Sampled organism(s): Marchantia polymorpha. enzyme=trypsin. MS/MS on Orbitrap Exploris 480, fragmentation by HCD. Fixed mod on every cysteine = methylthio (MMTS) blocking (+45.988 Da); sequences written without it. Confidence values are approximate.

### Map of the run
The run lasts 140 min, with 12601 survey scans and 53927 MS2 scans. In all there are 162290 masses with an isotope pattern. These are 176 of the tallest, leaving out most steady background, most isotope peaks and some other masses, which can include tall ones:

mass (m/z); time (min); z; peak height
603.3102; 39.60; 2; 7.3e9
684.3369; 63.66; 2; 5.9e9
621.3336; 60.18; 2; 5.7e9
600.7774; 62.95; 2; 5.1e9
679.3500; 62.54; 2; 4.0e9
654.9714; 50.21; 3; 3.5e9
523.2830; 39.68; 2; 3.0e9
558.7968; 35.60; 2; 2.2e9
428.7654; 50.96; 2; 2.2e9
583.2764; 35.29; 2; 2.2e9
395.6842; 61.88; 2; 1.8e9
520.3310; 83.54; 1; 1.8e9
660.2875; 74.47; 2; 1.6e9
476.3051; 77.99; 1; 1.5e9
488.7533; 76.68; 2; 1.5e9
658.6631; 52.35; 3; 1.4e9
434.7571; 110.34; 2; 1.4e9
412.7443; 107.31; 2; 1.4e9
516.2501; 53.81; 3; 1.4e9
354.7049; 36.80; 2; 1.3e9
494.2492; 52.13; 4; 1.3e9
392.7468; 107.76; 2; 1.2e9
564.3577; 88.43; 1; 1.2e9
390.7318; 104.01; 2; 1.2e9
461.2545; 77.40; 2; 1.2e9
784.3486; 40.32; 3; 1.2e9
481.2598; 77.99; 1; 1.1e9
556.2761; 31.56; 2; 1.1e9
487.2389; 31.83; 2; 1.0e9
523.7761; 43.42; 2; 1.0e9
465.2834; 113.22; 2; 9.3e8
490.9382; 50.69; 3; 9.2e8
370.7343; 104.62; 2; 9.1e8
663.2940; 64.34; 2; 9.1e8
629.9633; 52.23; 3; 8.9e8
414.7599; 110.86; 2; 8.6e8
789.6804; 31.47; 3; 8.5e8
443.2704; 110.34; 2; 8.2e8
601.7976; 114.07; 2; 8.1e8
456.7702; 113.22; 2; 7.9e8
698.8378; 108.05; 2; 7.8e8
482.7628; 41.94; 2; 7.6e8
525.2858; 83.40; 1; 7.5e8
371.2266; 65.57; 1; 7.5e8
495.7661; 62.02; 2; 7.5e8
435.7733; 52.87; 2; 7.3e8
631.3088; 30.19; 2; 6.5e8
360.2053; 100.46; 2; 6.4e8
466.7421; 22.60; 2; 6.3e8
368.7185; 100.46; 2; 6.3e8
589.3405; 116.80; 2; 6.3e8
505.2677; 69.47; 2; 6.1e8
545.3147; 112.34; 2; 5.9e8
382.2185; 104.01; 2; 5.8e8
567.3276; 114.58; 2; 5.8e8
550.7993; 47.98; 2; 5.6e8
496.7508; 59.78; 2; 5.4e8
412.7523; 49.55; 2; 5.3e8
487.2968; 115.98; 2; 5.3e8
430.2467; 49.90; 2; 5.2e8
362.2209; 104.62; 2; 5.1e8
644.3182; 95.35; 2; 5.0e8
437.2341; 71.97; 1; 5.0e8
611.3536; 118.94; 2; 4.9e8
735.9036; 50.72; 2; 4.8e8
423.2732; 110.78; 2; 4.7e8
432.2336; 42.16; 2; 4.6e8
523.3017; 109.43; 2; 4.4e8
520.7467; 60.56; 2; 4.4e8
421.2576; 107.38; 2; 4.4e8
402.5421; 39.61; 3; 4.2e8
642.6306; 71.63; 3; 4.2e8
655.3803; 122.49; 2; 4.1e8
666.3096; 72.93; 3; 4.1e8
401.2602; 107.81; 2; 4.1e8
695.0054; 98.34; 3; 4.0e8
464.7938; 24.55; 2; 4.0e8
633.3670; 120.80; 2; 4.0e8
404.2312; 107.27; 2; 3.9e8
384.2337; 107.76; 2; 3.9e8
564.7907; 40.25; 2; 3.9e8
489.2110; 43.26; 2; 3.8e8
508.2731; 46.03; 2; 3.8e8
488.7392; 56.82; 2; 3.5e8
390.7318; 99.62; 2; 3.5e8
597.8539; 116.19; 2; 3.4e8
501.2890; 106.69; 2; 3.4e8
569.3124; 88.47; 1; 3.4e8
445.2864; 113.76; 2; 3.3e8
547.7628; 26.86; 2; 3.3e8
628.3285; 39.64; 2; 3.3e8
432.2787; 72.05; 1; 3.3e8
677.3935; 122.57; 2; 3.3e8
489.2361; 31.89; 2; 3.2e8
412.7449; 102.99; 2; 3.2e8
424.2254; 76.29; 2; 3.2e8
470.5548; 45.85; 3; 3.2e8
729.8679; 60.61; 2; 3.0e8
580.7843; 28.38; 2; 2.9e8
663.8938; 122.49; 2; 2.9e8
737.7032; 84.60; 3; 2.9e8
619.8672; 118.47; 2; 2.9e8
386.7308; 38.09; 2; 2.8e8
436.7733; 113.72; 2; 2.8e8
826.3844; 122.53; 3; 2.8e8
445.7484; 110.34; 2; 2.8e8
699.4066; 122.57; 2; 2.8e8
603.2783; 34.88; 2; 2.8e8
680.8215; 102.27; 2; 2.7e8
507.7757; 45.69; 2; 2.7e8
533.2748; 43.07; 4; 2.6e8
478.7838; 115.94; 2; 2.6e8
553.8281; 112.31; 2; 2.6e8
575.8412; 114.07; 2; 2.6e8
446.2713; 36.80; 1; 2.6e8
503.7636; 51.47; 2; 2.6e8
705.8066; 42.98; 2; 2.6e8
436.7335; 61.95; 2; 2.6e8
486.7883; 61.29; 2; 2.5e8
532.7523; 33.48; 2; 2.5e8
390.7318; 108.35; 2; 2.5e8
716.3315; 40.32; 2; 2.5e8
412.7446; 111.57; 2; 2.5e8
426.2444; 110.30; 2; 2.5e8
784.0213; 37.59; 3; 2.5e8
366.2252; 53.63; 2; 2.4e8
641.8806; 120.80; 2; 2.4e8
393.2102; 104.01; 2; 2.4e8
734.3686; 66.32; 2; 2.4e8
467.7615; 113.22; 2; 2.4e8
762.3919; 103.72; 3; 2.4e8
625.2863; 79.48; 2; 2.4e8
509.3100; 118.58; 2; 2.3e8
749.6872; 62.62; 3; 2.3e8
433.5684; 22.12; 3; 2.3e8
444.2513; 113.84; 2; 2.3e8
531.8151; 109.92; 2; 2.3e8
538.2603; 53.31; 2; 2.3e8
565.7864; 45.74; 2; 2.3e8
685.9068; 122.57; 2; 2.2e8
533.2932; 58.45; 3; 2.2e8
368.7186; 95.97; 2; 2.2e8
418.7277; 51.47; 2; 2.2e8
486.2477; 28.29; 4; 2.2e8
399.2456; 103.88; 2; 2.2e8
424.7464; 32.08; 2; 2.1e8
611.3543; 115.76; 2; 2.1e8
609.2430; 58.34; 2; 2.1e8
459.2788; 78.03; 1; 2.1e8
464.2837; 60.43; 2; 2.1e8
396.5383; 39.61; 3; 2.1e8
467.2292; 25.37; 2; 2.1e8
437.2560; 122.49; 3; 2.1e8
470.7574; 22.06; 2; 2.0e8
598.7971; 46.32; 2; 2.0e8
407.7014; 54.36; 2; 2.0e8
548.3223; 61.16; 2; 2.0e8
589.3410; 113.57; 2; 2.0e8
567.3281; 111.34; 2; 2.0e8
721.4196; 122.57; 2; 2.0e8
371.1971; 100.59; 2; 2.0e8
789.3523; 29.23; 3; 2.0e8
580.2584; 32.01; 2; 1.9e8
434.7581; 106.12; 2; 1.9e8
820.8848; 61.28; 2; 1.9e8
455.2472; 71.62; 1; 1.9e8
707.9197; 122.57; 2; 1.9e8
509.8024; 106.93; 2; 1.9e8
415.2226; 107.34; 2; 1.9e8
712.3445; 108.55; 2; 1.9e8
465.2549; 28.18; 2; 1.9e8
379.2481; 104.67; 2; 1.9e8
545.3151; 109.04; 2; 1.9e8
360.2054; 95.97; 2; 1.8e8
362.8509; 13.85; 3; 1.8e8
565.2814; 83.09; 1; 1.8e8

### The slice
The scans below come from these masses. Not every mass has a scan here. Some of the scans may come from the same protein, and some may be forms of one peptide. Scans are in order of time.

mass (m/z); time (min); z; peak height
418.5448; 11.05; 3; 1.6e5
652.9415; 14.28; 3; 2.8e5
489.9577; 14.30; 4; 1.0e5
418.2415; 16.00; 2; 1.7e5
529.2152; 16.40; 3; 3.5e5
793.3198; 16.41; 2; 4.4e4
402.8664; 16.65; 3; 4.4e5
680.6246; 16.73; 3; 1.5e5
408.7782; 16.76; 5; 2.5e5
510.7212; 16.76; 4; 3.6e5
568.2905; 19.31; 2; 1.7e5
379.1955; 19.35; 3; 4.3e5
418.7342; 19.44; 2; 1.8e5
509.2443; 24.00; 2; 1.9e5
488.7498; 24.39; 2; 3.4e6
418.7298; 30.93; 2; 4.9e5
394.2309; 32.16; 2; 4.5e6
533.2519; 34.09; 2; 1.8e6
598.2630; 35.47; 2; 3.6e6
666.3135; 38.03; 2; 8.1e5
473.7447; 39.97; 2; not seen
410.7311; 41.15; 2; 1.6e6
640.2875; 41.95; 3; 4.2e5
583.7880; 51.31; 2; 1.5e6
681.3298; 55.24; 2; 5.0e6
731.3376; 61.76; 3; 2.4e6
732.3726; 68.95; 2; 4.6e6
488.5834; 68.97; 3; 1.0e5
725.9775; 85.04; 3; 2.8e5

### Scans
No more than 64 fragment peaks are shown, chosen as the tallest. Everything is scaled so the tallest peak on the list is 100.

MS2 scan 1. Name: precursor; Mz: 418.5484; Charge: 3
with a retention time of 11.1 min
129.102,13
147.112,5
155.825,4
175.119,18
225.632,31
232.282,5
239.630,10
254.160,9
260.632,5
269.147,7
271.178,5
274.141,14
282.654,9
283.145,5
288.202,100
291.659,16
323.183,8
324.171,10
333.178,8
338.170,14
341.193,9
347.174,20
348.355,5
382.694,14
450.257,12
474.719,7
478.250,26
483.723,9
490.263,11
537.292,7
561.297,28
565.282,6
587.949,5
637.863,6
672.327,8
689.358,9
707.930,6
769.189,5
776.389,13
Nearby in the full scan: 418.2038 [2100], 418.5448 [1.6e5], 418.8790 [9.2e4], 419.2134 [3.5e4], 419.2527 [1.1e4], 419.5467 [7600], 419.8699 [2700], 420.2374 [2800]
Top candidate: RPSHSQASDIR, very high, 99%
Peak identities:
m/z 288.20: y2
m/z 561.30: y5
m/z 478.25: b4
m/z 347.17: b6++
m/z 175.12: y1
m/z 274.14: b5-H2O++
m/z 338.17: b6-H2O++
m/z 382.69: b7++
m/z 776.39: y7
m/z 450.26: a4
m/z 490.26: y4
m/z 324.17: b3-NH3
m/z 239.63: b4++
m/z 483.72: b9++
m/z 689.36: y6
m/z 254.16: b2
m/z 341.19: b3
m/z 672.33: y6-NH3
m/z 323.18: b3-H2O
m/z 537.29: a5
m/z 474.72: b9-H2O++
m/z 565.28: b5
m/z 283.15: b5++
m/z 271.18: y2-NH3

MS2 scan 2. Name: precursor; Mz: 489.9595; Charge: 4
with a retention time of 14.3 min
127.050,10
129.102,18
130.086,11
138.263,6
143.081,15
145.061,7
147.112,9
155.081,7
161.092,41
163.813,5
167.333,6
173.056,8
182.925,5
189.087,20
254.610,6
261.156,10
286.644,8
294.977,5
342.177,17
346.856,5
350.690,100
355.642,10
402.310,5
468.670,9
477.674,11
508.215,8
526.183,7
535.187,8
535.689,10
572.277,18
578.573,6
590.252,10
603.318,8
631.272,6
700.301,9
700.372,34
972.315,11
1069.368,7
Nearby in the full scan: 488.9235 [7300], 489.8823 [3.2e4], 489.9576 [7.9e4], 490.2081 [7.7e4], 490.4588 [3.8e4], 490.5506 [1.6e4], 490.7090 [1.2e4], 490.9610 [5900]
Top candidate: TSPGSEHSDEDDPGRENK, high, 90%
Peak identities:
m/z 350.69: y6++
m/z 161.09: a2
m/z 700.37: y6
m/z 189.09: b2
m/z 129.10: y1-H2O
m/z 342.18: y6-NH3++
m/z 130.09: y1-NH3
m/z 127.05: int GS-H2O
m/z 261.16: y2
m/z 590.25: y16+++
m/z 147.11: y1
m/z 603.32: y5
m/z 508.22: int PGSEH
m/z 155.08: int PG
m/z 145.06: int GS
m/z 631.27: y11++

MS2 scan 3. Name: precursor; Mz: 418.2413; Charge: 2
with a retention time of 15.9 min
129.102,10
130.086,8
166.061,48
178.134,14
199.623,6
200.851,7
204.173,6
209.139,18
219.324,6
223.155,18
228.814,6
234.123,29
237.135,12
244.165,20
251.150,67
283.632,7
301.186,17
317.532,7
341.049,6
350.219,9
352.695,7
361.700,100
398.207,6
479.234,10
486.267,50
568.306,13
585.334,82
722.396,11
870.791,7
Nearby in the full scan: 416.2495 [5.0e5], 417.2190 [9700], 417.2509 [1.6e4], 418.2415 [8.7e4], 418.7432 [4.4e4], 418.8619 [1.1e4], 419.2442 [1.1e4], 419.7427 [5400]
Top candidate: LHVANGPK, very high, 99%
Peak identities:
m/z 361.70: y7++
m/z 585.33: y6
m/z 251.15: b2
m/z 486.27: y5
m/z 244.17: y2
m/z 209.14: int HV-CO
m/z 223.16: a2
m/z 301.19: y3
m/z 568.31: y6-NH3
m/z 237.14: int HV
m/z 722.40: y7
m/z 129.10: y1-H2O
m/z 350.22: b3
m/z 130.09: y1-NH3
m/z 398.21: y4-NH3

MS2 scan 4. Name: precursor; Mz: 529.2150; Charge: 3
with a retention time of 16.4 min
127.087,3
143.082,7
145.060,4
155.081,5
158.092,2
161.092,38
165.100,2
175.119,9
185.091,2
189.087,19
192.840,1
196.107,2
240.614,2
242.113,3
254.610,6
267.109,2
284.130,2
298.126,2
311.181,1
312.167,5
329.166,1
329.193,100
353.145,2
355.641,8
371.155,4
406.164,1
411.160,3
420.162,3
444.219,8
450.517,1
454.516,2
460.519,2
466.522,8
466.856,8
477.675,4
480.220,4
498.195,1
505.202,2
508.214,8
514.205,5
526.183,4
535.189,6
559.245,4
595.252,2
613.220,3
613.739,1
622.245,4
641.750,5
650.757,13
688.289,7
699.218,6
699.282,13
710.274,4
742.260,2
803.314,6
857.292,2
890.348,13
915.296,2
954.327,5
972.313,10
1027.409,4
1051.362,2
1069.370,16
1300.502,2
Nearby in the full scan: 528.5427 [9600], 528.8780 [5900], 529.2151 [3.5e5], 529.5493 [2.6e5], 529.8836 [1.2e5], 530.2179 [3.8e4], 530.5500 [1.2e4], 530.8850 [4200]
Against scan 2, this peptide measures about 371.19 Da lighter. Shared peaks include scan 2's b2. Moved by the same mass, divided by the ion's charge: that scan's y6 to 329.19 (y3 here), y6++ to 165.10 (y3++ here), y16+++ to 466.52 (y13+++ here).
Top candidate: TSPGSEHSDEDDPGR, very high, 99%
Peak identities:
m/z 329.19: y3
m/z 161.09: a2
m/z 189.09: b2
m/z 650.76: y12++
m/z 699.28: y13++
m/z 890.35: y8
m/z 175.12: y1
m/z 508.21: int PGSEH
m/z 466.86: y13+++ iso1
m/z 466.52: y13+++
m/z 444.22: y4
m/z 688.29: y6
m/z 803.31: y7
m/z 312.17: y3-NH3
m/z 514.21: b10++
m/z 155.08: int PG
m/z 641.75: y12-H2O++
m/z 371.16: int PGSE
m/z 622.25: y11++
m/z 145.06: int GS
m/z 242.11: int SPG
m/z 411.16: int GSEH
m/z 127.09: int PG-CO
m/z 165.10: y3++
m/z 267.11: int EH
m/z 185.09: int SP
m/z 1300.50: y12
m/z 158.09: y1-NH3
m/z 311.18: y3-H2O

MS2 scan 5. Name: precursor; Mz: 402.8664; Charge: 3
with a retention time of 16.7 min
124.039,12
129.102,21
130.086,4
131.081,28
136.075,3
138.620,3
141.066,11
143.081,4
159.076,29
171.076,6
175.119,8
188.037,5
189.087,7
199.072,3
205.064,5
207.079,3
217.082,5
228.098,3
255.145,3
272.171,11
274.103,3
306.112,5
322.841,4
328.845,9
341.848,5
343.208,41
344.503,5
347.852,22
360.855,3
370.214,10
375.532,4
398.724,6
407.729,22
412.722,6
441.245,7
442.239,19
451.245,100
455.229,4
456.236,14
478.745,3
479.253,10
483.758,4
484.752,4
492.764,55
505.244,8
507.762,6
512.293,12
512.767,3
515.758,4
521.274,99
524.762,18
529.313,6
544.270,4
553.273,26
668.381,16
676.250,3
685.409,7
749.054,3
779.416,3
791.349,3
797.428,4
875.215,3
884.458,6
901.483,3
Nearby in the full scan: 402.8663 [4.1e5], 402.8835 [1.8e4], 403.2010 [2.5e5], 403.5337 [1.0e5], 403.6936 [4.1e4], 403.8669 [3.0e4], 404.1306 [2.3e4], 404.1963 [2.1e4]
Top candidate: TGM(+15.99)SEGVTRPR, very high, 99%
Peak identities:
m/z 451.25: y8++
m/z 521.27: y10-CH4SO++
m/z 492.76: y9-CH4SO++
m/z 343.21: y6++
m/z 159.08: b2
m/z 131.08: a2
m/z 553.27: y10++
m/z 407.73: y7++
m/z 442.24: y8-H2O++
m/z 524.76: y9++
m/z 668.38: y6-NH3
m/z 512.29: y4-NH3
m/z 141.07: b2-H2O
m/z 272.17: y2
m/z 175.12: y1
m/z 685.41: y6
m/z 189.09: int SE-CO
m/z 884.46: y8-NH3
m/z 398.72: y7-H2O++
m/z 205.06: int GM(+15.99)
m/z 306.11: b3
m/z 217.08: int SE
m/z 515.76: y9-H2O++
m/z 544.27: y10-H2O++
m/z 797.43: y7-NH3
m/z 274.10: int SEG
m/z 255.15: y2-NH3
m/z 901.48: y8
m/z 199.07: int SE-H2O

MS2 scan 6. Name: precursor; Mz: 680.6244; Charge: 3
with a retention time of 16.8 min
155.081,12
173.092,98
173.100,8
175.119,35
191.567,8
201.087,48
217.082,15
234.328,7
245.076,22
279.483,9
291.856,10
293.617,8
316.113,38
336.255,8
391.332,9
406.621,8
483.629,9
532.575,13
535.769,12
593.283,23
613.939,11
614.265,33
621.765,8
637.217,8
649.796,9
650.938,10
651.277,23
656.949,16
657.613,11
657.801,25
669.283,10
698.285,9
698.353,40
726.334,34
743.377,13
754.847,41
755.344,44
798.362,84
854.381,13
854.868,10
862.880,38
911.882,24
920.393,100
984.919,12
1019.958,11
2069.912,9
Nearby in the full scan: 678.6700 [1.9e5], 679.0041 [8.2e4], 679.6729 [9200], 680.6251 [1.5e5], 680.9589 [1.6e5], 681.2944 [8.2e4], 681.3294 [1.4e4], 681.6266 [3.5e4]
Top candidate: AEDESGHEDRTDSGHIER, very high, 99%
Peak identities:
m/z 920.39: y16++
m/z 173.09: a2
m/z 798.36: y14++
m/z 201.09: b2
m/z 755.34: y13++ iso1
m/z 754.85: y13++
m/z 698.35: y6
m/z 862.88: y15++
m/z 316.11: b3
m/z 175.12: y1
m/z 726.33: y12++
m/z 657.80: y11++
m/z 911.88: y16-NH3++
m/z 593.28: y10++
m/z 245.08: int ED
m/z 656.95: y17+++
m/z 217.08: int ES
m/z 984.92: y17++
m/z 535.77: y9++

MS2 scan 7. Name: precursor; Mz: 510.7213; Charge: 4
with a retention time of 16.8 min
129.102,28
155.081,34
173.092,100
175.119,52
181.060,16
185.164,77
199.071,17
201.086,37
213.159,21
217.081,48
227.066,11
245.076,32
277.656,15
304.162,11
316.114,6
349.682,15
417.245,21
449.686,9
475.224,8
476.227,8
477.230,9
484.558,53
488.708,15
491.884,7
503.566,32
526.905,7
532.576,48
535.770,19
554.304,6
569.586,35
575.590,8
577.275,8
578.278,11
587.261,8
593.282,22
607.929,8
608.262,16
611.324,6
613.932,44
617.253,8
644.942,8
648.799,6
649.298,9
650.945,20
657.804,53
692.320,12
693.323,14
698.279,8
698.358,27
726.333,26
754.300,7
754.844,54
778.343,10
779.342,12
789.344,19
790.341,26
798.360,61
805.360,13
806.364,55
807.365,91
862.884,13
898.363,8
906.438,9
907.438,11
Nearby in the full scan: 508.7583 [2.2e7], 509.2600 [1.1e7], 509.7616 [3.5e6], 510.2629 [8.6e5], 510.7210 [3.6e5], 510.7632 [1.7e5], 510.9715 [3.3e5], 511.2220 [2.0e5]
The same neutral mass as scan 6, at another charge and at about the same time. The peaks in common include scan 6's y6, y9++, y10++, y11++, y12++, y13++, y14++ and y15++.
Top candidate: AEDESGHEDRTDSGHIER, very high, 99%
Peak identities:
m/z 173.09: a2
m/z 798.36: y14++
m/z 754.84: y13++
m/z 484.56: y12+++
m/z 657.80: y11++
m/z 175.12: y1
m/z 532.58: y14+++
m/z 217.08: int ES
m/z 613.93: y16+++
m/z 201.09: b2
m/z 245.08: int ED
m/z 503.57: y13+++
m/z 698.36: y6
m/z 726.33: y12++
m/z 593.28: y10++
m/z 417.25: y3
m/z 535.77: y9++
m/z 199.07: int ES-H2O
m/z 277.66: y4++
m/z 349.68: y6++
m/z 862.88: y15++
m/z 304.16: y2
m/z 227.07: int ED-H2O
m/z 649.30: y11-H2O++ iso1
m/z 575.59: y15+++
m/z 611.32: y5
m/z 316.11: b3
m/z 554.30: y4
m/z 648.80: y11-H2O++

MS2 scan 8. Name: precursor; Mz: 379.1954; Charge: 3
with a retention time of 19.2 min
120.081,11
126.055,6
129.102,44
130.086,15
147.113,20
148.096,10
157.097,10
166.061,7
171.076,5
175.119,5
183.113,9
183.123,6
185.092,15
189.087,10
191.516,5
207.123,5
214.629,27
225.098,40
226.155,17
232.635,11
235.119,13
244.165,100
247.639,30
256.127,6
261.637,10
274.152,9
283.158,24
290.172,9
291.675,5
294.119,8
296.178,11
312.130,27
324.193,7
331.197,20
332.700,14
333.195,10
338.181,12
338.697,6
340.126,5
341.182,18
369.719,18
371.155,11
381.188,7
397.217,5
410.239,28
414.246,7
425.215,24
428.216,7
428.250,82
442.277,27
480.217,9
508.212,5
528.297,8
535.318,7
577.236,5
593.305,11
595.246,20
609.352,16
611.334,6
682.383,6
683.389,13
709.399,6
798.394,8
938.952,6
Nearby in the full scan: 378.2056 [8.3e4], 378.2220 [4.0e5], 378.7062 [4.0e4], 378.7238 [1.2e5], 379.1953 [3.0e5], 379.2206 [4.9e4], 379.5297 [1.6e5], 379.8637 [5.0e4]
Top candidate: LSHSPADPSPK, very high, 99%
Peak identities:
m/z 244.17: y2
m/z 428.25: y4
m/z 129.10: y1-H2O
m/z 410.24: y4-H2O
m/z 312.13: int SHS
m/z 214.63: y4++
m/z 425.22: b4
m/z 331.20: y3
m/z 147.11: y1
m/z 226.16: y2-H2O
m/z 130.09: y1-NH3
m/z 338.18: b3
m/z 371.16: int SPAD
m/z 593.31: b6
m/z 261.64: b5++
m/z 157.10: y3-H2O++
m/z 183.11: b2-H2O
m/z 798.39: y8
m/z 294.12: int SHS-H2O
m/z 256.13: int SPA
m/z 397.22: a4

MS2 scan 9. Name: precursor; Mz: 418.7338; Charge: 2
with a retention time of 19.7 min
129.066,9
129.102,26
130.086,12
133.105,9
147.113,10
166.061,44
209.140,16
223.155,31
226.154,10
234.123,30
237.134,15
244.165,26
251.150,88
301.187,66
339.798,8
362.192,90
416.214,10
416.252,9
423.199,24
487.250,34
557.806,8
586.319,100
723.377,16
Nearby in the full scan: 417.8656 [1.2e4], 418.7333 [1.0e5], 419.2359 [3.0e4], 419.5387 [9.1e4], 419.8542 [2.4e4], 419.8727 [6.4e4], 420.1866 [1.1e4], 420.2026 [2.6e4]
Against scan 3, this peptide measures about 0.98 Da heavier. Shared peaks include that scan's b2, y2 and y3. Moved by the same mass, divided by the ion's charge: that scan's y5 to 487.25, y6 to 586.32, y7 to 723.38, y7++ to 362.19.
Top candidate: LHVAN(+0.98)GPK, very high, 99%
Peak identities:
m/z 586.32: y6
m/z 362.19: y7++
m/z 251.15: b2
m/z 301.19: y3
m/z 487.25: y5
m/z 223.16: a2
m/z 244.17: y2
m/z 129.10: y1-H2O
m/z 423.20: int HVAN(+0.98)
m/z 209.14: int HV-CO
m/z 723.38: y7
m/z 237.13: int HV
m/z 130.09: y1-NH3
m/z 147.11: y1
m/z 416.21: y4
m/z 226.15: y2-H2O

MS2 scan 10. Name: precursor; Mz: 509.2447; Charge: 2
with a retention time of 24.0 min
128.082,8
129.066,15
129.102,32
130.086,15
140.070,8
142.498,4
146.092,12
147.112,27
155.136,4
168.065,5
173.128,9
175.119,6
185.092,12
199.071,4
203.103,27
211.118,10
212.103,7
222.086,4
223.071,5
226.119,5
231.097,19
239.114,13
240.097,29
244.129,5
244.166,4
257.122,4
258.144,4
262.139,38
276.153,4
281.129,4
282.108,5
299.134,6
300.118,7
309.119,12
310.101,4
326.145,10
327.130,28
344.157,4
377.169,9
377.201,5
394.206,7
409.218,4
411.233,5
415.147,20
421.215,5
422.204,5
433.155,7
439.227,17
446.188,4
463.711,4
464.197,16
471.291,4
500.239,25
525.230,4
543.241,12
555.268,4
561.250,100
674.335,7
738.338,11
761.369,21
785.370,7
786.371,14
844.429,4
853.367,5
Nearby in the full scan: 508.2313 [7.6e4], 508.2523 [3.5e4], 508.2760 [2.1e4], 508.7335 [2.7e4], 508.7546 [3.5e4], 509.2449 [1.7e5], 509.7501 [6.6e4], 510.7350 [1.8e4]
Top candidate: QQSLPSDDK, very high, 99%
Peak identities:
m/z 561.25: y5
m/z 262.14: y2
m/z 129.10: y1-H2O
m/z 240.10: b2-NH3
m/z 327.13: b3-NH3
m/z 147.11: y1
m/z 500.24: p-H2O++
m/z 761.37: y7
m/z 415.15: int PSDD
m/z 439.23: b4-H2O
m/z 464.20: y4
m/z 130.09: y1-NH3
m/z 239.11: b2-H2O
m/z 543.24: y5-H2O
m/z 185.09: int PS
m/z 738.34: b7-H2O
m/z 326.15: b3-H2O
m/z 377.17: y3
m/z 674.34: y6
m/z 300.12: int PSD
m/z 244.13: y2-H2O
m/z 853.37: b8-H2O
m/z 282.11: int PSD-H2O
m/z 344.16: b3
m/z 257.12: b2
m/z 281.13: y5++
m/z 446.19: y4-H2O

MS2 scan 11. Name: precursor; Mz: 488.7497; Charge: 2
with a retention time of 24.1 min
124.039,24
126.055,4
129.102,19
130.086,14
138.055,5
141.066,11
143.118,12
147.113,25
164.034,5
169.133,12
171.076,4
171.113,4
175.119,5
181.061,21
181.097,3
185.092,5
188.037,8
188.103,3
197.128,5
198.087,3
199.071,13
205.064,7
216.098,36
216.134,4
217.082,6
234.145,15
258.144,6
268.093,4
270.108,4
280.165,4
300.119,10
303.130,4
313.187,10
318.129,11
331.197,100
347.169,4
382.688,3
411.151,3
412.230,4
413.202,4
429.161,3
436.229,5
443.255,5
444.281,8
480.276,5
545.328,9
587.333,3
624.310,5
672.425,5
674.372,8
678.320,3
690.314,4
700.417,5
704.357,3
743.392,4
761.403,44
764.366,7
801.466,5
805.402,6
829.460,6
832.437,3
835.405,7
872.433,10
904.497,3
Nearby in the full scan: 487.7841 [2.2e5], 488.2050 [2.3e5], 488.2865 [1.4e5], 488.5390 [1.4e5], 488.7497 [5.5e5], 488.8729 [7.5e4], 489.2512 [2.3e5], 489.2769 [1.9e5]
Top candidate: SQSETLPSK, very high, 99%
Peak identities:
m/z 331.20: y3
m/z 761.40: y7
m/z 216.10: b2
m/z 147.11: y1
m/z 129.10: y1-H2O
m/z 234.15: y2
m/z 130.09: y1-NH3
m/z 199.07: b2-NH3
m/z 318.13: int SET
m/z 872.43: y8-NH3
m/z 300.12: int SET-H2O
m/z 313.19: y3-H2O
m/z 545.33: y5
m/z 444.28: y4
m/z 674.37: y6
m/z 217.08: int SE
m/z 185.09: int PS
m/z 436.23: y8-H2O++
m/z 216.13: y2-H2O
m/z 303.13: b3
m/z 743.39: y7-H2O
m/z 188.10: a2
m/z 198.09: b2-H2O

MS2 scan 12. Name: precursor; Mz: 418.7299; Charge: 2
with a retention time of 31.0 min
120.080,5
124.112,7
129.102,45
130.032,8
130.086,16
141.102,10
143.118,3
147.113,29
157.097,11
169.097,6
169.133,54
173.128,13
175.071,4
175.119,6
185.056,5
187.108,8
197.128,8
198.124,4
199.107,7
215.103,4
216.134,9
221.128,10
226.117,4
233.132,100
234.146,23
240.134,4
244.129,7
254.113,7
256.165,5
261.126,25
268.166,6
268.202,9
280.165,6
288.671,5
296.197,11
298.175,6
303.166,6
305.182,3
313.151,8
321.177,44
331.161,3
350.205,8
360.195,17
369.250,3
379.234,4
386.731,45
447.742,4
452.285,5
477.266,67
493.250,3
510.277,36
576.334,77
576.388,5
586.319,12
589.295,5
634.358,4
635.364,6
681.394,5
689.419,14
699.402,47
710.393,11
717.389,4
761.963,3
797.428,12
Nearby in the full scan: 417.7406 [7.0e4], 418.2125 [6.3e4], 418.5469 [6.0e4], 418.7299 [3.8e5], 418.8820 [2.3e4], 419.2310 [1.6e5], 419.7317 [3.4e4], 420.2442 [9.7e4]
Top candidate: M(+15.99)LVGVSSK, very high, 99%
Peak identities:
m/z 233.13: a2
m/z 576.33: y6
m/z 477.27: y5
m/z 386.73: p-CH4SO++
m/z 129.10: y1-H2O
m/z 321.18: y3
m/z 147.11: y1
m/z 261.13: b2
m/z 234.15: y2
m/z 360.20: b3
m/z 130.09: y1-NH3
m/z 689.42: y7
m/z 296.20: b3-CH4SO
m/z 157.10: int VG
m/z 216.13: y2-H2O
m/z 197.13: b2-CH4SO
m/z 187.11: int VS
m/z 244.13: int GVS
m/z 169.10: int VS-H2O
m/z 303.17: y3-H2O
m/z 288.67: y6++
m/z 256.17: int VGV
m/z 452.29: b5-CH4SO
m/z 226.12: int GVS-H2O
m/z 175.07: int SS
m/z 331.16: int GVSS
m/z 369.25: int LVGV

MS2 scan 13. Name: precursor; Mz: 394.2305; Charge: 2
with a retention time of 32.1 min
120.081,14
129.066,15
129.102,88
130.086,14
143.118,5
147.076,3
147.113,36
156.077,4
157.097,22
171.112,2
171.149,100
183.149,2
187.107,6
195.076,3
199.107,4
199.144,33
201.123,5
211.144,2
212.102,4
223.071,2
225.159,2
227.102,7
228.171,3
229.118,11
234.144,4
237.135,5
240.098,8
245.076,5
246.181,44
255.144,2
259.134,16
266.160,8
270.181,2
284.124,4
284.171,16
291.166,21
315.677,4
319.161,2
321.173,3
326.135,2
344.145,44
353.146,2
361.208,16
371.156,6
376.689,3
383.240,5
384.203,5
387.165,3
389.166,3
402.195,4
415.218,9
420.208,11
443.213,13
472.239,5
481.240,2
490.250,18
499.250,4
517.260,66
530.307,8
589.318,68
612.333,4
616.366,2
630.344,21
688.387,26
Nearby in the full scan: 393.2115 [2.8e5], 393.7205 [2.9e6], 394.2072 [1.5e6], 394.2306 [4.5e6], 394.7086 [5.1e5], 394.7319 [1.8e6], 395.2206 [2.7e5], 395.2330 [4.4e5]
Top candidate: VVVEDVK, very high, 99%
Peak identities:
m/z 171.15: a2
m/z 129.10: y1-H2O
m/z 589.32: y5
m/z 344.15: int VED
m/z 246.18: y2
m/z 147.11: y1
m/z 199.14: b2
m/z 688.39: y6
m/z 490.25: y4
m/z 361.21: y3
m/z 130.09: y1-NH3
m/z 443.21: int VVED
m/z 229.12: int VE
m/z 472.24: y4-H2O
m/z 245.08: int ED
m/z 201.12: int VE-CO
m/z 228.17: y2-H2O
m/z 326.14: int VED-H2O

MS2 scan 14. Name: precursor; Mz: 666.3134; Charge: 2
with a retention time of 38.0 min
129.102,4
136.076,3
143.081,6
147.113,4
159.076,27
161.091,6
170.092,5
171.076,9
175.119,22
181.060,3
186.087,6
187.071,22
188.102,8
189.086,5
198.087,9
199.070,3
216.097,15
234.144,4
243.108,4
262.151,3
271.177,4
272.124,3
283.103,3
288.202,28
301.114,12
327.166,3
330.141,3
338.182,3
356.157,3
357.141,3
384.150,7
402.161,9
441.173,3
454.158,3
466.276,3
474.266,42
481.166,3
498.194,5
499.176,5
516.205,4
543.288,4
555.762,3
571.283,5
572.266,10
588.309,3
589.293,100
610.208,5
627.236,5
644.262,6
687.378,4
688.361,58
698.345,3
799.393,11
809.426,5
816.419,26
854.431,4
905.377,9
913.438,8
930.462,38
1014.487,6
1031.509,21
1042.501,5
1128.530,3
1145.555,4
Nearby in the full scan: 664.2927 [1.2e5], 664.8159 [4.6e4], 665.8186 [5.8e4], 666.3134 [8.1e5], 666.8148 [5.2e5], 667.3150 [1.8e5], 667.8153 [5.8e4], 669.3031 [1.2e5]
Top candidate: DANTNQVN(+0.98)GEIR, very high, 99%
Peak identities:
m/z 589.29: y5
m/z 688.36: y6
m/z 474.27: y4
m/z 930.46: y8
m/z 288.20: y2
m/z 159.08: a2
m/z 816.42: y7
m/z 187.07: b2
m/z 175.12: y1
m/z 1031.51: y9
m/z 216.10: int NT
m/z 301.11: b3
m/z 799.39: y7-NH3
m/z 572.27: y5-NH3
m/z 198.09: int NT-H2O
m/z 402.16: b4
m/z 913.44: y8-NH3
m/z 188.10: int NT-CO
m/z 384.15: b4-H2O
m/z 186.09: int AN
m/z 1014.49: y9-NH3
m/z 644.26: b6
m/z 499.18: b5-NH3
m/z 571.28: y5-H2O
m/z 627.24: b6-NH3
m/z 498.19: b5-H2O
m/z 243.11: int NQ
m/z 1145.56: y10
m/z 271.18: y2-NH3
m/z 516.21: b5
m/z 1128.53: y10-NH3
m/z 283.10: b3-H2O
m/z 330.14: int NTN
m/z 272.12: int VN(+0.98)G

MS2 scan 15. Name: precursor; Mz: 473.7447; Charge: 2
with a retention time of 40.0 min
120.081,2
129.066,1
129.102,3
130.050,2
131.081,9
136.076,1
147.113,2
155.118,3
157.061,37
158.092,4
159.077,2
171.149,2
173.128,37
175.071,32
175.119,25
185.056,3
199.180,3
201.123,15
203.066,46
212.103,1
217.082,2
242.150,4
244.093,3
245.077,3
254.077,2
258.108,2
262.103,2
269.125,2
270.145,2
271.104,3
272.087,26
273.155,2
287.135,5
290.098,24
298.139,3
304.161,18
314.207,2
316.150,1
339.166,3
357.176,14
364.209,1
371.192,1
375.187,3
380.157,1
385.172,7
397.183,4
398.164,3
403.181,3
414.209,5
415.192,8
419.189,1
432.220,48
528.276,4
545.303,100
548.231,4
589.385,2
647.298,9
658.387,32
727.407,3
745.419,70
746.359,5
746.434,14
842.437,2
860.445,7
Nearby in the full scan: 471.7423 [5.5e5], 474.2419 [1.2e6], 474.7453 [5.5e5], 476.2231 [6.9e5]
Top candidate: SLVVEDER, high, 90%
Peak identities:
m/z 173.13: a2
m/z 175.12: y1
m/z 304.16: y2
m/z 201.12: b2
m/z 647.30: y5
m/z 287.14: y2-NH3
m/z 158.09: y1-NH3
m/z 548.23: y4
m/z 419.19: y3

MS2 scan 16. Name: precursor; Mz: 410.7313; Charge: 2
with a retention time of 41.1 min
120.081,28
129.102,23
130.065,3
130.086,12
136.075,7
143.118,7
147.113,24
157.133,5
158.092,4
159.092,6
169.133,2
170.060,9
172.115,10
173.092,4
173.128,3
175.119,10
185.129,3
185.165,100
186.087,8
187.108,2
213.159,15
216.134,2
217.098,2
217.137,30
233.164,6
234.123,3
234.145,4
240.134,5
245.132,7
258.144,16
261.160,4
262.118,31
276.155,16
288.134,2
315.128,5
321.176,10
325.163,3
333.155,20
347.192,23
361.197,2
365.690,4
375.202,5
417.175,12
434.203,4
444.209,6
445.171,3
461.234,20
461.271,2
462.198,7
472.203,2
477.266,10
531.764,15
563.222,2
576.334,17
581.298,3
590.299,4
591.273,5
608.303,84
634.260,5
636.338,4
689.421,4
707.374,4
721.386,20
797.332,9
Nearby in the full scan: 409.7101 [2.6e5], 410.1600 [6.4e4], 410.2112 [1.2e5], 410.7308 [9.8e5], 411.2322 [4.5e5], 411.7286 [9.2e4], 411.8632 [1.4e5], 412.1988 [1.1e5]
Against scan 12, the neutral mass is about 16.00 Da lighter. Shared peaks include scan 12's y1, y2, y3, y5, y6 and y7. Shifted by that mass: scan 12's b2 to 245.13.
Top candidate: MLVGVSSK, very high, 99%
Peak identities:
m/z 217.14: a2
m/z 147.11: y1
m/z 129.10: y1-H2O
m/z 576.33: y6
m/z 130.09: y1-NH3
m/z 477.27: y5
m/z 321.18: y3
m/z 245.13: b2
m/z 234.15: y2
m/z 689.42: y7
m/z 216.13: y2-H2O

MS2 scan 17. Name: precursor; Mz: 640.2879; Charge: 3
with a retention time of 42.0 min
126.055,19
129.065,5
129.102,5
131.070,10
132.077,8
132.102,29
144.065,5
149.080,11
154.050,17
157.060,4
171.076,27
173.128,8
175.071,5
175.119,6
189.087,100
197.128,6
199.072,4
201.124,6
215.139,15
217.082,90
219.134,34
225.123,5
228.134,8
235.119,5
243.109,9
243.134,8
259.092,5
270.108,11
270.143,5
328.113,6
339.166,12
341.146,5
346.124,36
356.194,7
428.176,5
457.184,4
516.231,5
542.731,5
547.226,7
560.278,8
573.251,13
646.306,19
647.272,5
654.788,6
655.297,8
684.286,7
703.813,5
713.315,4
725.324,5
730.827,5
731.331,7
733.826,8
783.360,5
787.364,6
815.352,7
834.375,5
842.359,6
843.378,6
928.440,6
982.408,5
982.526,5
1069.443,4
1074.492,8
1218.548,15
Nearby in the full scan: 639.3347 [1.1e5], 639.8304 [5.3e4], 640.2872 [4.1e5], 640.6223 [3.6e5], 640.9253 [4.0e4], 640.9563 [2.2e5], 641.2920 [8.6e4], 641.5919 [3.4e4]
Top candidate: SEELNQGSGPHHPGDASSL, very high, 99%
Peak identities:
m/z 189.09: a2
m/z 217.08: b2
m/z 346.12: b3
m/z 219.13: y2
m/z 132.10: y1
m/z 646.31: y7
m/z 1218.55: y13
m/z 215.14: int EL-CO
m/z 573.25: b5
m/z 270.11: int PGD
m/z 243.11: int NQ
m/z 1074.49: y11
m/z 243.13: int EL
m/z 228.13: int LN
m/z 684.29: b6-NH3
m/z 731.33: y15++ iso1
m/z 356.19: int LNQ
m/z 328.11: b3-H2O
m/z 842.36: b17-NH3++
m/z 201.12: y2-H2O
m/z 843.38: y17-NH3++
m/z 787.36: y16++
m/z 783.36: y8
m/z 730.83: y15++
m/z 428.18: int PGDAS
m/z 225.12: int EL-H2O
m/z 341.15: int PGDA
m/z 235.12: int PH
m/z 175.07: int SS
m/z 982.41: b10-NH3
m/z 259.09: int EE
m/z 157.06: int SS-H2O
m/z 199.07: b2-H2O

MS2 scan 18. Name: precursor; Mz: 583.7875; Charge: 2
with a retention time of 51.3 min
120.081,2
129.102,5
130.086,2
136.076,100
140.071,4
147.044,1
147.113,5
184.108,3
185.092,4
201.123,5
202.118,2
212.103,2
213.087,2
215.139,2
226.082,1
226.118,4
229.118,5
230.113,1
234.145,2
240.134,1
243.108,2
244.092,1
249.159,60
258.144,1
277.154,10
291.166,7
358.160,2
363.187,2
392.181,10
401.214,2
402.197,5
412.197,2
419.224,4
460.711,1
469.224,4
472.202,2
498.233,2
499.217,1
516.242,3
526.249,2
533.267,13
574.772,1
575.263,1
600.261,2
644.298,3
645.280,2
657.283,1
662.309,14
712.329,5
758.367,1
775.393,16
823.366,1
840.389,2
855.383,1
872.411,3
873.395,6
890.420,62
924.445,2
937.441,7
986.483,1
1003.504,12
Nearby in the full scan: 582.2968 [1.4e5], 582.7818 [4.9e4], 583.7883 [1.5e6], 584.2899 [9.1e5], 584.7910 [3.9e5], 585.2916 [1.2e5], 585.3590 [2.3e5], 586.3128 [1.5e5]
Top candidate: YLDLENQGSK, very high, 99%
Peak identities:
m/z 136.08: Y immonium
m/z 890.42: y8
m/z 249.16: a2
m/z 775.39: y7
m/z 662.31: y6
m/z 533.27: y5
m/z 1003.50: y9
m/z 392.18: b3
m/z 277.15: b2
m/z 291.17: y3
m/z 873.40: y8-NH3
m/z 129.10: y1-H2O
m/z 229.12: int LD
m/z 147.11: y1
m/z 201.12: int LD-CO
m/z 402.20: y4-NH3
m/z 419.22: y4
m/z 872.41: y8-H2O
m/z 516.24: y5-NH3
m/z 644.30: y6-H2O
m/z 243.11: int NQ
m/z 358.16: int DLE
m/z 401.21: y4-H2O
m/z 234.15: y2
m/z 130.09: y1-NH3
m/z 645.28: y6-NH3
m/z 472.20: int DLEN
m/z 244.09: int EN
m/z 226.08: int EN-H2O
m/z 758.37: y7-NH3
m/z 986.48: y9-NH3

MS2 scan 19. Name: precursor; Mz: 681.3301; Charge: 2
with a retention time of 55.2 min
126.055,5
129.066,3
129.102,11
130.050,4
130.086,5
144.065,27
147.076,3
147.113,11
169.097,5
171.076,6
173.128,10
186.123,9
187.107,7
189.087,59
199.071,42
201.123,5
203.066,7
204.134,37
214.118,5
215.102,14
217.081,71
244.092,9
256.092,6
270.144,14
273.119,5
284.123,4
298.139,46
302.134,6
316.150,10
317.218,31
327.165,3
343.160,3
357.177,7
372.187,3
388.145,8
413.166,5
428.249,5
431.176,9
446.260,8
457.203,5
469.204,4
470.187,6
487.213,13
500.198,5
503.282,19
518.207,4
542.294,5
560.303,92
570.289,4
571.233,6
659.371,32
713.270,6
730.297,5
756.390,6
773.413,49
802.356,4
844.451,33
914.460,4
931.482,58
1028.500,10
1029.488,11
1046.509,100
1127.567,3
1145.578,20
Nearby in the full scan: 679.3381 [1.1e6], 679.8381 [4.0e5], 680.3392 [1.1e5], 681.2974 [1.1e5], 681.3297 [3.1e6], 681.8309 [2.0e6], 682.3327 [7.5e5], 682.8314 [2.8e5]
Top candidate: DTVDSANVGGELGK, very high, 99%
Peak identities:
m/z 1046.51: y11
m/z 560.30: y6
m/z 217.08: b2
m/z 189.09: a2
m/z 931.48: y10
m/z 773.41: y8
m/z 298.14: b3-H2O
m/z 199.07: b2-H2O
m/z 204.13: y2
m/z 844.45: y9
m/z 659.37: y7
m/z 317.22: y3
m/z 1145.58: y12
m/z 503.28: y5
m/z 215.10: int VD
m/z 1029.49: y11-NH3
m/z 129.10: y1-H2O
m/z 147.11: y1
m/z 1028.50: y11-H2O
m/z 316.15: b3
m/z 173.13: int TV-CO
m/z 431.18: b4
m/z 244.09: int GGE
m/z 186.12: y2-H2O
m/z 388.15: int DSAN
m/z 446.26: y4
m/z 187.11: y2-NH3
m/z 203.07: int DS
m/z 357.18: int GGEL
m/z 756.39: y8-NH3
m/z 571.23: b6-H2O
m/z 302.13: int VDS
m/z 130.09: y1-NH3
m/z 413.17: b4-H2O
m/z 500.20: b5-H2O
m/z 428.25: y4-H2O
m/z 201.12: int TV
m/z 273.12: int SAN
m/z 214.12: int NV
m/z 542.29: y6-H2O
m/z 284.12: int VDS-H2O
m/z 518.21: b5
m/z 802.36: b8
m/z 914.46: y10-NH3
m/z 343.16: int VGGE
m/z 1127.57: y12-H2O
m/z 372.19: int SANV

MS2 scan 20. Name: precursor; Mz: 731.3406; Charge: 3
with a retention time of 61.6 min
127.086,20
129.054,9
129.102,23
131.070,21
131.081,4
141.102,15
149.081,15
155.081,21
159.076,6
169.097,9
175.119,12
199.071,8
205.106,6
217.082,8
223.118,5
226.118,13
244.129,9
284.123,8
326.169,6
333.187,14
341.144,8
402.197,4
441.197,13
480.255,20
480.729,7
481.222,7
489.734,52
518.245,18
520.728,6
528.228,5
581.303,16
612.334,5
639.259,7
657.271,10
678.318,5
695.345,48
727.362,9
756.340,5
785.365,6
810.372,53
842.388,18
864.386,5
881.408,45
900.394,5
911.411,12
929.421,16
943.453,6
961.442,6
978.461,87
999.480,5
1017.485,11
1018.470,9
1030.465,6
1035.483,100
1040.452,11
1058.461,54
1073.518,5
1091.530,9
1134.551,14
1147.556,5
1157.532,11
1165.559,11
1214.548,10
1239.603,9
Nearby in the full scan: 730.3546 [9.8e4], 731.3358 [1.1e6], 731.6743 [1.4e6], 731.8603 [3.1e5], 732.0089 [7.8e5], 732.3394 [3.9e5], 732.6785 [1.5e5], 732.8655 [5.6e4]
Top candidate: GTDKPLDDSEVGPADNTFSAR, very high, 99%
Peak identities:
m/z 1035.48: y10
m/z 978.46: y9
m/z 1058.46: b10
m/z 810.37: y7
m/z 489.73: y9++
m/z 695.35: y6
m/z 881.41: y8
m/z 155.08: int GP
m/z 127.09: int GP-CO
m/z 480.26: y4
m/z 842.39: b8
m/z 518.25: y10++
m/z 929.42: b9
m/z 581.30: y5
m/z 141.10: int PA-CO
m/z 1134.55: y11
m/z 333.19: y3
m/z 226.12: int GPA
m/z 441.20: int PLDD
m/z 911.41: b9-H2O
m/z 175.12: y1
m/z 1040.45: b10-H2O
m/z 1157.53: b11
m/z 657.27: int PLDDSE
m/z 1214.55: b12
m/z 727.36: b7
m/z 169.10: int PA
m/z 244.13: int DK
m/z 217.08: int TD
m/z 284.12: int PAD
m/z 199.07: int TD-H2O
m/z 341.14: int GPAD
m/z 481.22: y9-NH3++
m/z 480.73: y9-H2O++
m/z 326.17: int PLD
m/z 159.08: b2
m/z 961.44: y9-NH3
m/z 1030.47: a10
m/z 520.73: b10-H2O++
m/z 528.23: int PLDDS
m/z 612.33: b6
m/z 864.39: y8-NH3
m/z 678.32: y6-NH3
m/z 402.20: b4
m/z 131.08: a2

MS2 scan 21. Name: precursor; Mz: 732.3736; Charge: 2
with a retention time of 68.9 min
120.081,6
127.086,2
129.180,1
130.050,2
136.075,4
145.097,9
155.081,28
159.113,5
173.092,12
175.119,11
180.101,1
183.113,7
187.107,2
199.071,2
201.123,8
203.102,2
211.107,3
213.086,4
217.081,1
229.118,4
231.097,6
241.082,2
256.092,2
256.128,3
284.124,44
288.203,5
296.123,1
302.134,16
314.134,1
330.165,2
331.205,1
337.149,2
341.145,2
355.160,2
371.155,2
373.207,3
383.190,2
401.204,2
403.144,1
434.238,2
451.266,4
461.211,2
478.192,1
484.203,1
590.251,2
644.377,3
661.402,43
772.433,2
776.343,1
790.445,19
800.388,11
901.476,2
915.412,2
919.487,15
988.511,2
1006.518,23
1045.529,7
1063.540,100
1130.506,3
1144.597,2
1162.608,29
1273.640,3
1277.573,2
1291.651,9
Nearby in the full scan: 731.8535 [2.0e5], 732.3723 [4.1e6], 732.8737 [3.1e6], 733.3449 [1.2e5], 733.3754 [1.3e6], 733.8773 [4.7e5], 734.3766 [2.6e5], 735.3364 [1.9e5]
Top candidate: ATEVGSEEPLYIR, very high, 99%
Peak identities:
m/z 1063.54: y9
m/z 284.12: b3-H2O
m/z 661.40: y5
m/z 1162.61: y10
m/z 155.08: b2-H2O
m/z 1006.52: y8
m/z 790.45: y6
m/z 302.13: b3
m/z 919.49: y7
m/z 173.09: b2
m/z 175.12: y1
m/z 145.10: a2
m/z 1291.65: y11
m/z 201.12: int EV-CO
m/z 1045.53: y9-H2O
m/z 231.10: int TE
m/z 288.20: y2
m/z 136.08: Y immonium
m/z 451.27: y3
m/z 229.12: int EV
m/z 213.09: int TE-H2O
m/z 644.38: y5-NH3
m/z 373.21: a4
m/z 1273.64: y11-H2O
m/z 211.11: int EV-H2O
m/z 203.10: int TE-CO
m/z 1144.60: y10-H2O
m/z 199.07: int SE-H2O
m/z 401.20: b4
m/z 772.43: y6-H2O
m/z 901.48: y7-H2O
m/z 330.17: int TEV
m/z 988.51: y8-H2O
m/z 383.19: b4-H2O
m/z 434.24: y3-NH3
m/z 217.08: int SE
m/z 403.14: int GSEE

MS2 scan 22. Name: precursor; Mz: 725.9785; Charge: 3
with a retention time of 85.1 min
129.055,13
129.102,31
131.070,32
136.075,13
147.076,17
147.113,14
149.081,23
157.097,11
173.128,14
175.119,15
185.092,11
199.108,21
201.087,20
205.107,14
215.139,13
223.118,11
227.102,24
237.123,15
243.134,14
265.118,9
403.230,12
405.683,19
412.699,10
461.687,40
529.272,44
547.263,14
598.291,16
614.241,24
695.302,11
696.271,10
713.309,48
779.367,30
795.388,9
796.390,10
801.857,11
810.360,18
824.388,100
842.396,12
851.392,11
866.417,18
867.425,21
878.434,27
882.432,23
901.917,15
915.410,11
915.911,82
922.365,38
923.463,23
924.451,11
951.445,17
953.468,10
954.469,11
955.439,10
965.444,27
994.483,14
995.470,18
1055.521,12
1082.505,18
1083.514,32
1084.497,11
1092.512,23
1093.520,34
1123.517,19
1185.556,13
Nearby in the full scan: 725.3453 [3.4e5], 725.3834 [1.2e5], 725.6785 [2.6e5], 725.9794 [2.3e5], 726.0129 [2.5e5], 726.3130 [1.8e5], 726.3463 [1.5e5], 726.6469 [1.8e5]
Top candidate: VPSADQDPLAEMPES(+79.97)PQER, very high, 98%
Peak identities:
m/z 824.39: y7-H3PO4
m/z 713.31: b7
m/z 529.27: y4
m/z 461.69: y7++
m/z 922.37: y7
m/z 614.24: int PSADQD
m/z 1123.52: b11
m/z 810.36: b8
m/z 175.12: y1
m/z 994.48: b10
m/z 695.30: b7-H2O
m/z 412.70: y7-H3PO4++
m/z 696.27: y5

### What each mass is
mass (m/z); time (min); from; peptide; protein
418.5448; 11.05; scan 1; RPSHSQASDIR; Uncharacterized protein (A0A176VRJ9)
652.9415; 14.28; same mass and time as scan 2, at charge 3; TSPGSEHSDEDDPGRENK; Uncharacterized protein (A0A176VRJ9)
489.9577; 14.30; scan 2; TSPGSEHSDEDDPGRENK; Uncharacterized protein (A0A176VRJ9)
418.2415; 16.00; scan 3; LHVANGPK; Uncharacterized protein (A0A176VRJ9)
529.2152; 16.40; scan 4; TSPGSEHSDEDDPGR; Uncharacterized protein (A0A176VRJ9)
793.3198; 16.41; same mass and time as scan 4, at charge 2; TSPGSEHSDEDDPGR; Uncharacterized protein (A0A176VRJ9)
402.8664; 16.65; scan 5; TGM(+15.99)SEGVTRPR; Uncharacterized protein (A0A176VRJ9)
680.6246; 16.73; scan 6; AEDESGHEDRTDSGHIER; Uncharacterized protein (A0A176VRJ9)
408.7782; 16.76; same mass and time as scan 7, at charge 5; AEDESGHEDRTDSGHIER; Uncharacterized protein (A0A176VRJ9)
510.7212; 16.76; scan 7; AEDESGHEDRTDSGHIER; Uncharacterized protein (A0A176VRJ9)
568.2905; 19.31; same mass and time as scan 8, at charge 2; LSHSPADPSPK; Uncharacterized protein (A0A176VRJ9)
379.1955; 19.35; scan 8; LSHSPADPSPK; Uncharacterized protein (A0A176VRJ9)
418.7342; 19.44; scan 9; LHVAN(+0.98)GPK; Uncharacterized protein (A0A176VRJ9)
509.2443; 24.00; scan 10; QQSLPSDDK; Uncharacterized protein (A0A176VRJ9)
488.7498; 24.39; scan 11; SQSETLPSK; Uncharacterized protein (A0A176VRJ9)
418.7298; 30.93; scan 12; M(+15.99)LVGVSSK; Uncharacterized protein (A0A176VRJ9)
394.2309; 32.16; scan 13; VVVEDVK; Uncharacterized protein (A0A176VRJ9)
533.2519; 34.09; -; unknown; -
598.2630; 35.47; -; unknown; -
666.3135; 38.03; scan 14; DANTNQVN(+0.98)GEIR; Uncharacterized protein (A0A176VRJ9)
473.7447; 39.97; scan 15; SLVVEDER; Uncharacterized protein (A0A176VRJ9)
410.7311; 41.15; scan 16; MLVGVSSK; Uncharacterized protein (A0A176VRJ9)
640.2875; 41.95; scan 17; SEELNQGSGPHHPGDASSL; Uncharacterized protein (A0A176VRJ9)
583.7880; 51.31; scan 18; YLDLENQGSK; Uncharacterized protein (A0A176VRJ9)
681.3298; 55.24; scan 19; DTVDSANVGGELGK; Uncharacterized protein (A0A176VRJ9)
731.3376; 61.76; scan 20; GTDKPLDDSEVGPADNTFSAR; Uncharacterized protein (A0A176VRJ9)
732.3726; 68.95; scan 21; ATEVGSEEPLYIR; Uncharacterized protein (A0A176VRJ9)
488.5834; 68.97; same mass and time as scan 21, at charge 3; ATEVGSEEPLYIR; Uncharacterized protein (A0A176VRJ9)
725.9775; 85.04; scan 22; VPSADQDPLAEMPES(+79.97)PQER; Uncharacterized protein (A0A176VRJ9)

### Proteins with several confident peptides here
- Scans 1, 2, 3, 4, 5, 6, 7, 8, 9, 10, 11, 12, 13, 14, 15, 16, 17, 18, 19, 20, 21 and 22: 19 peptides of Uncharacterized protein (AXG93_938s1040, A0A176VRJ9). These scans cover residues 124-134, 888-897, 917-927, 1345-1352, 1632-1650, 1765-1775, 1893-1904, 2041-2048, 2190-2207, 2280-2298, 2481-2493, 2618-2626, 2644-2664, 2712-2729, 2833-2840, 2845-2853, 3030-3043 and 3103-3109 of its 3161 residues.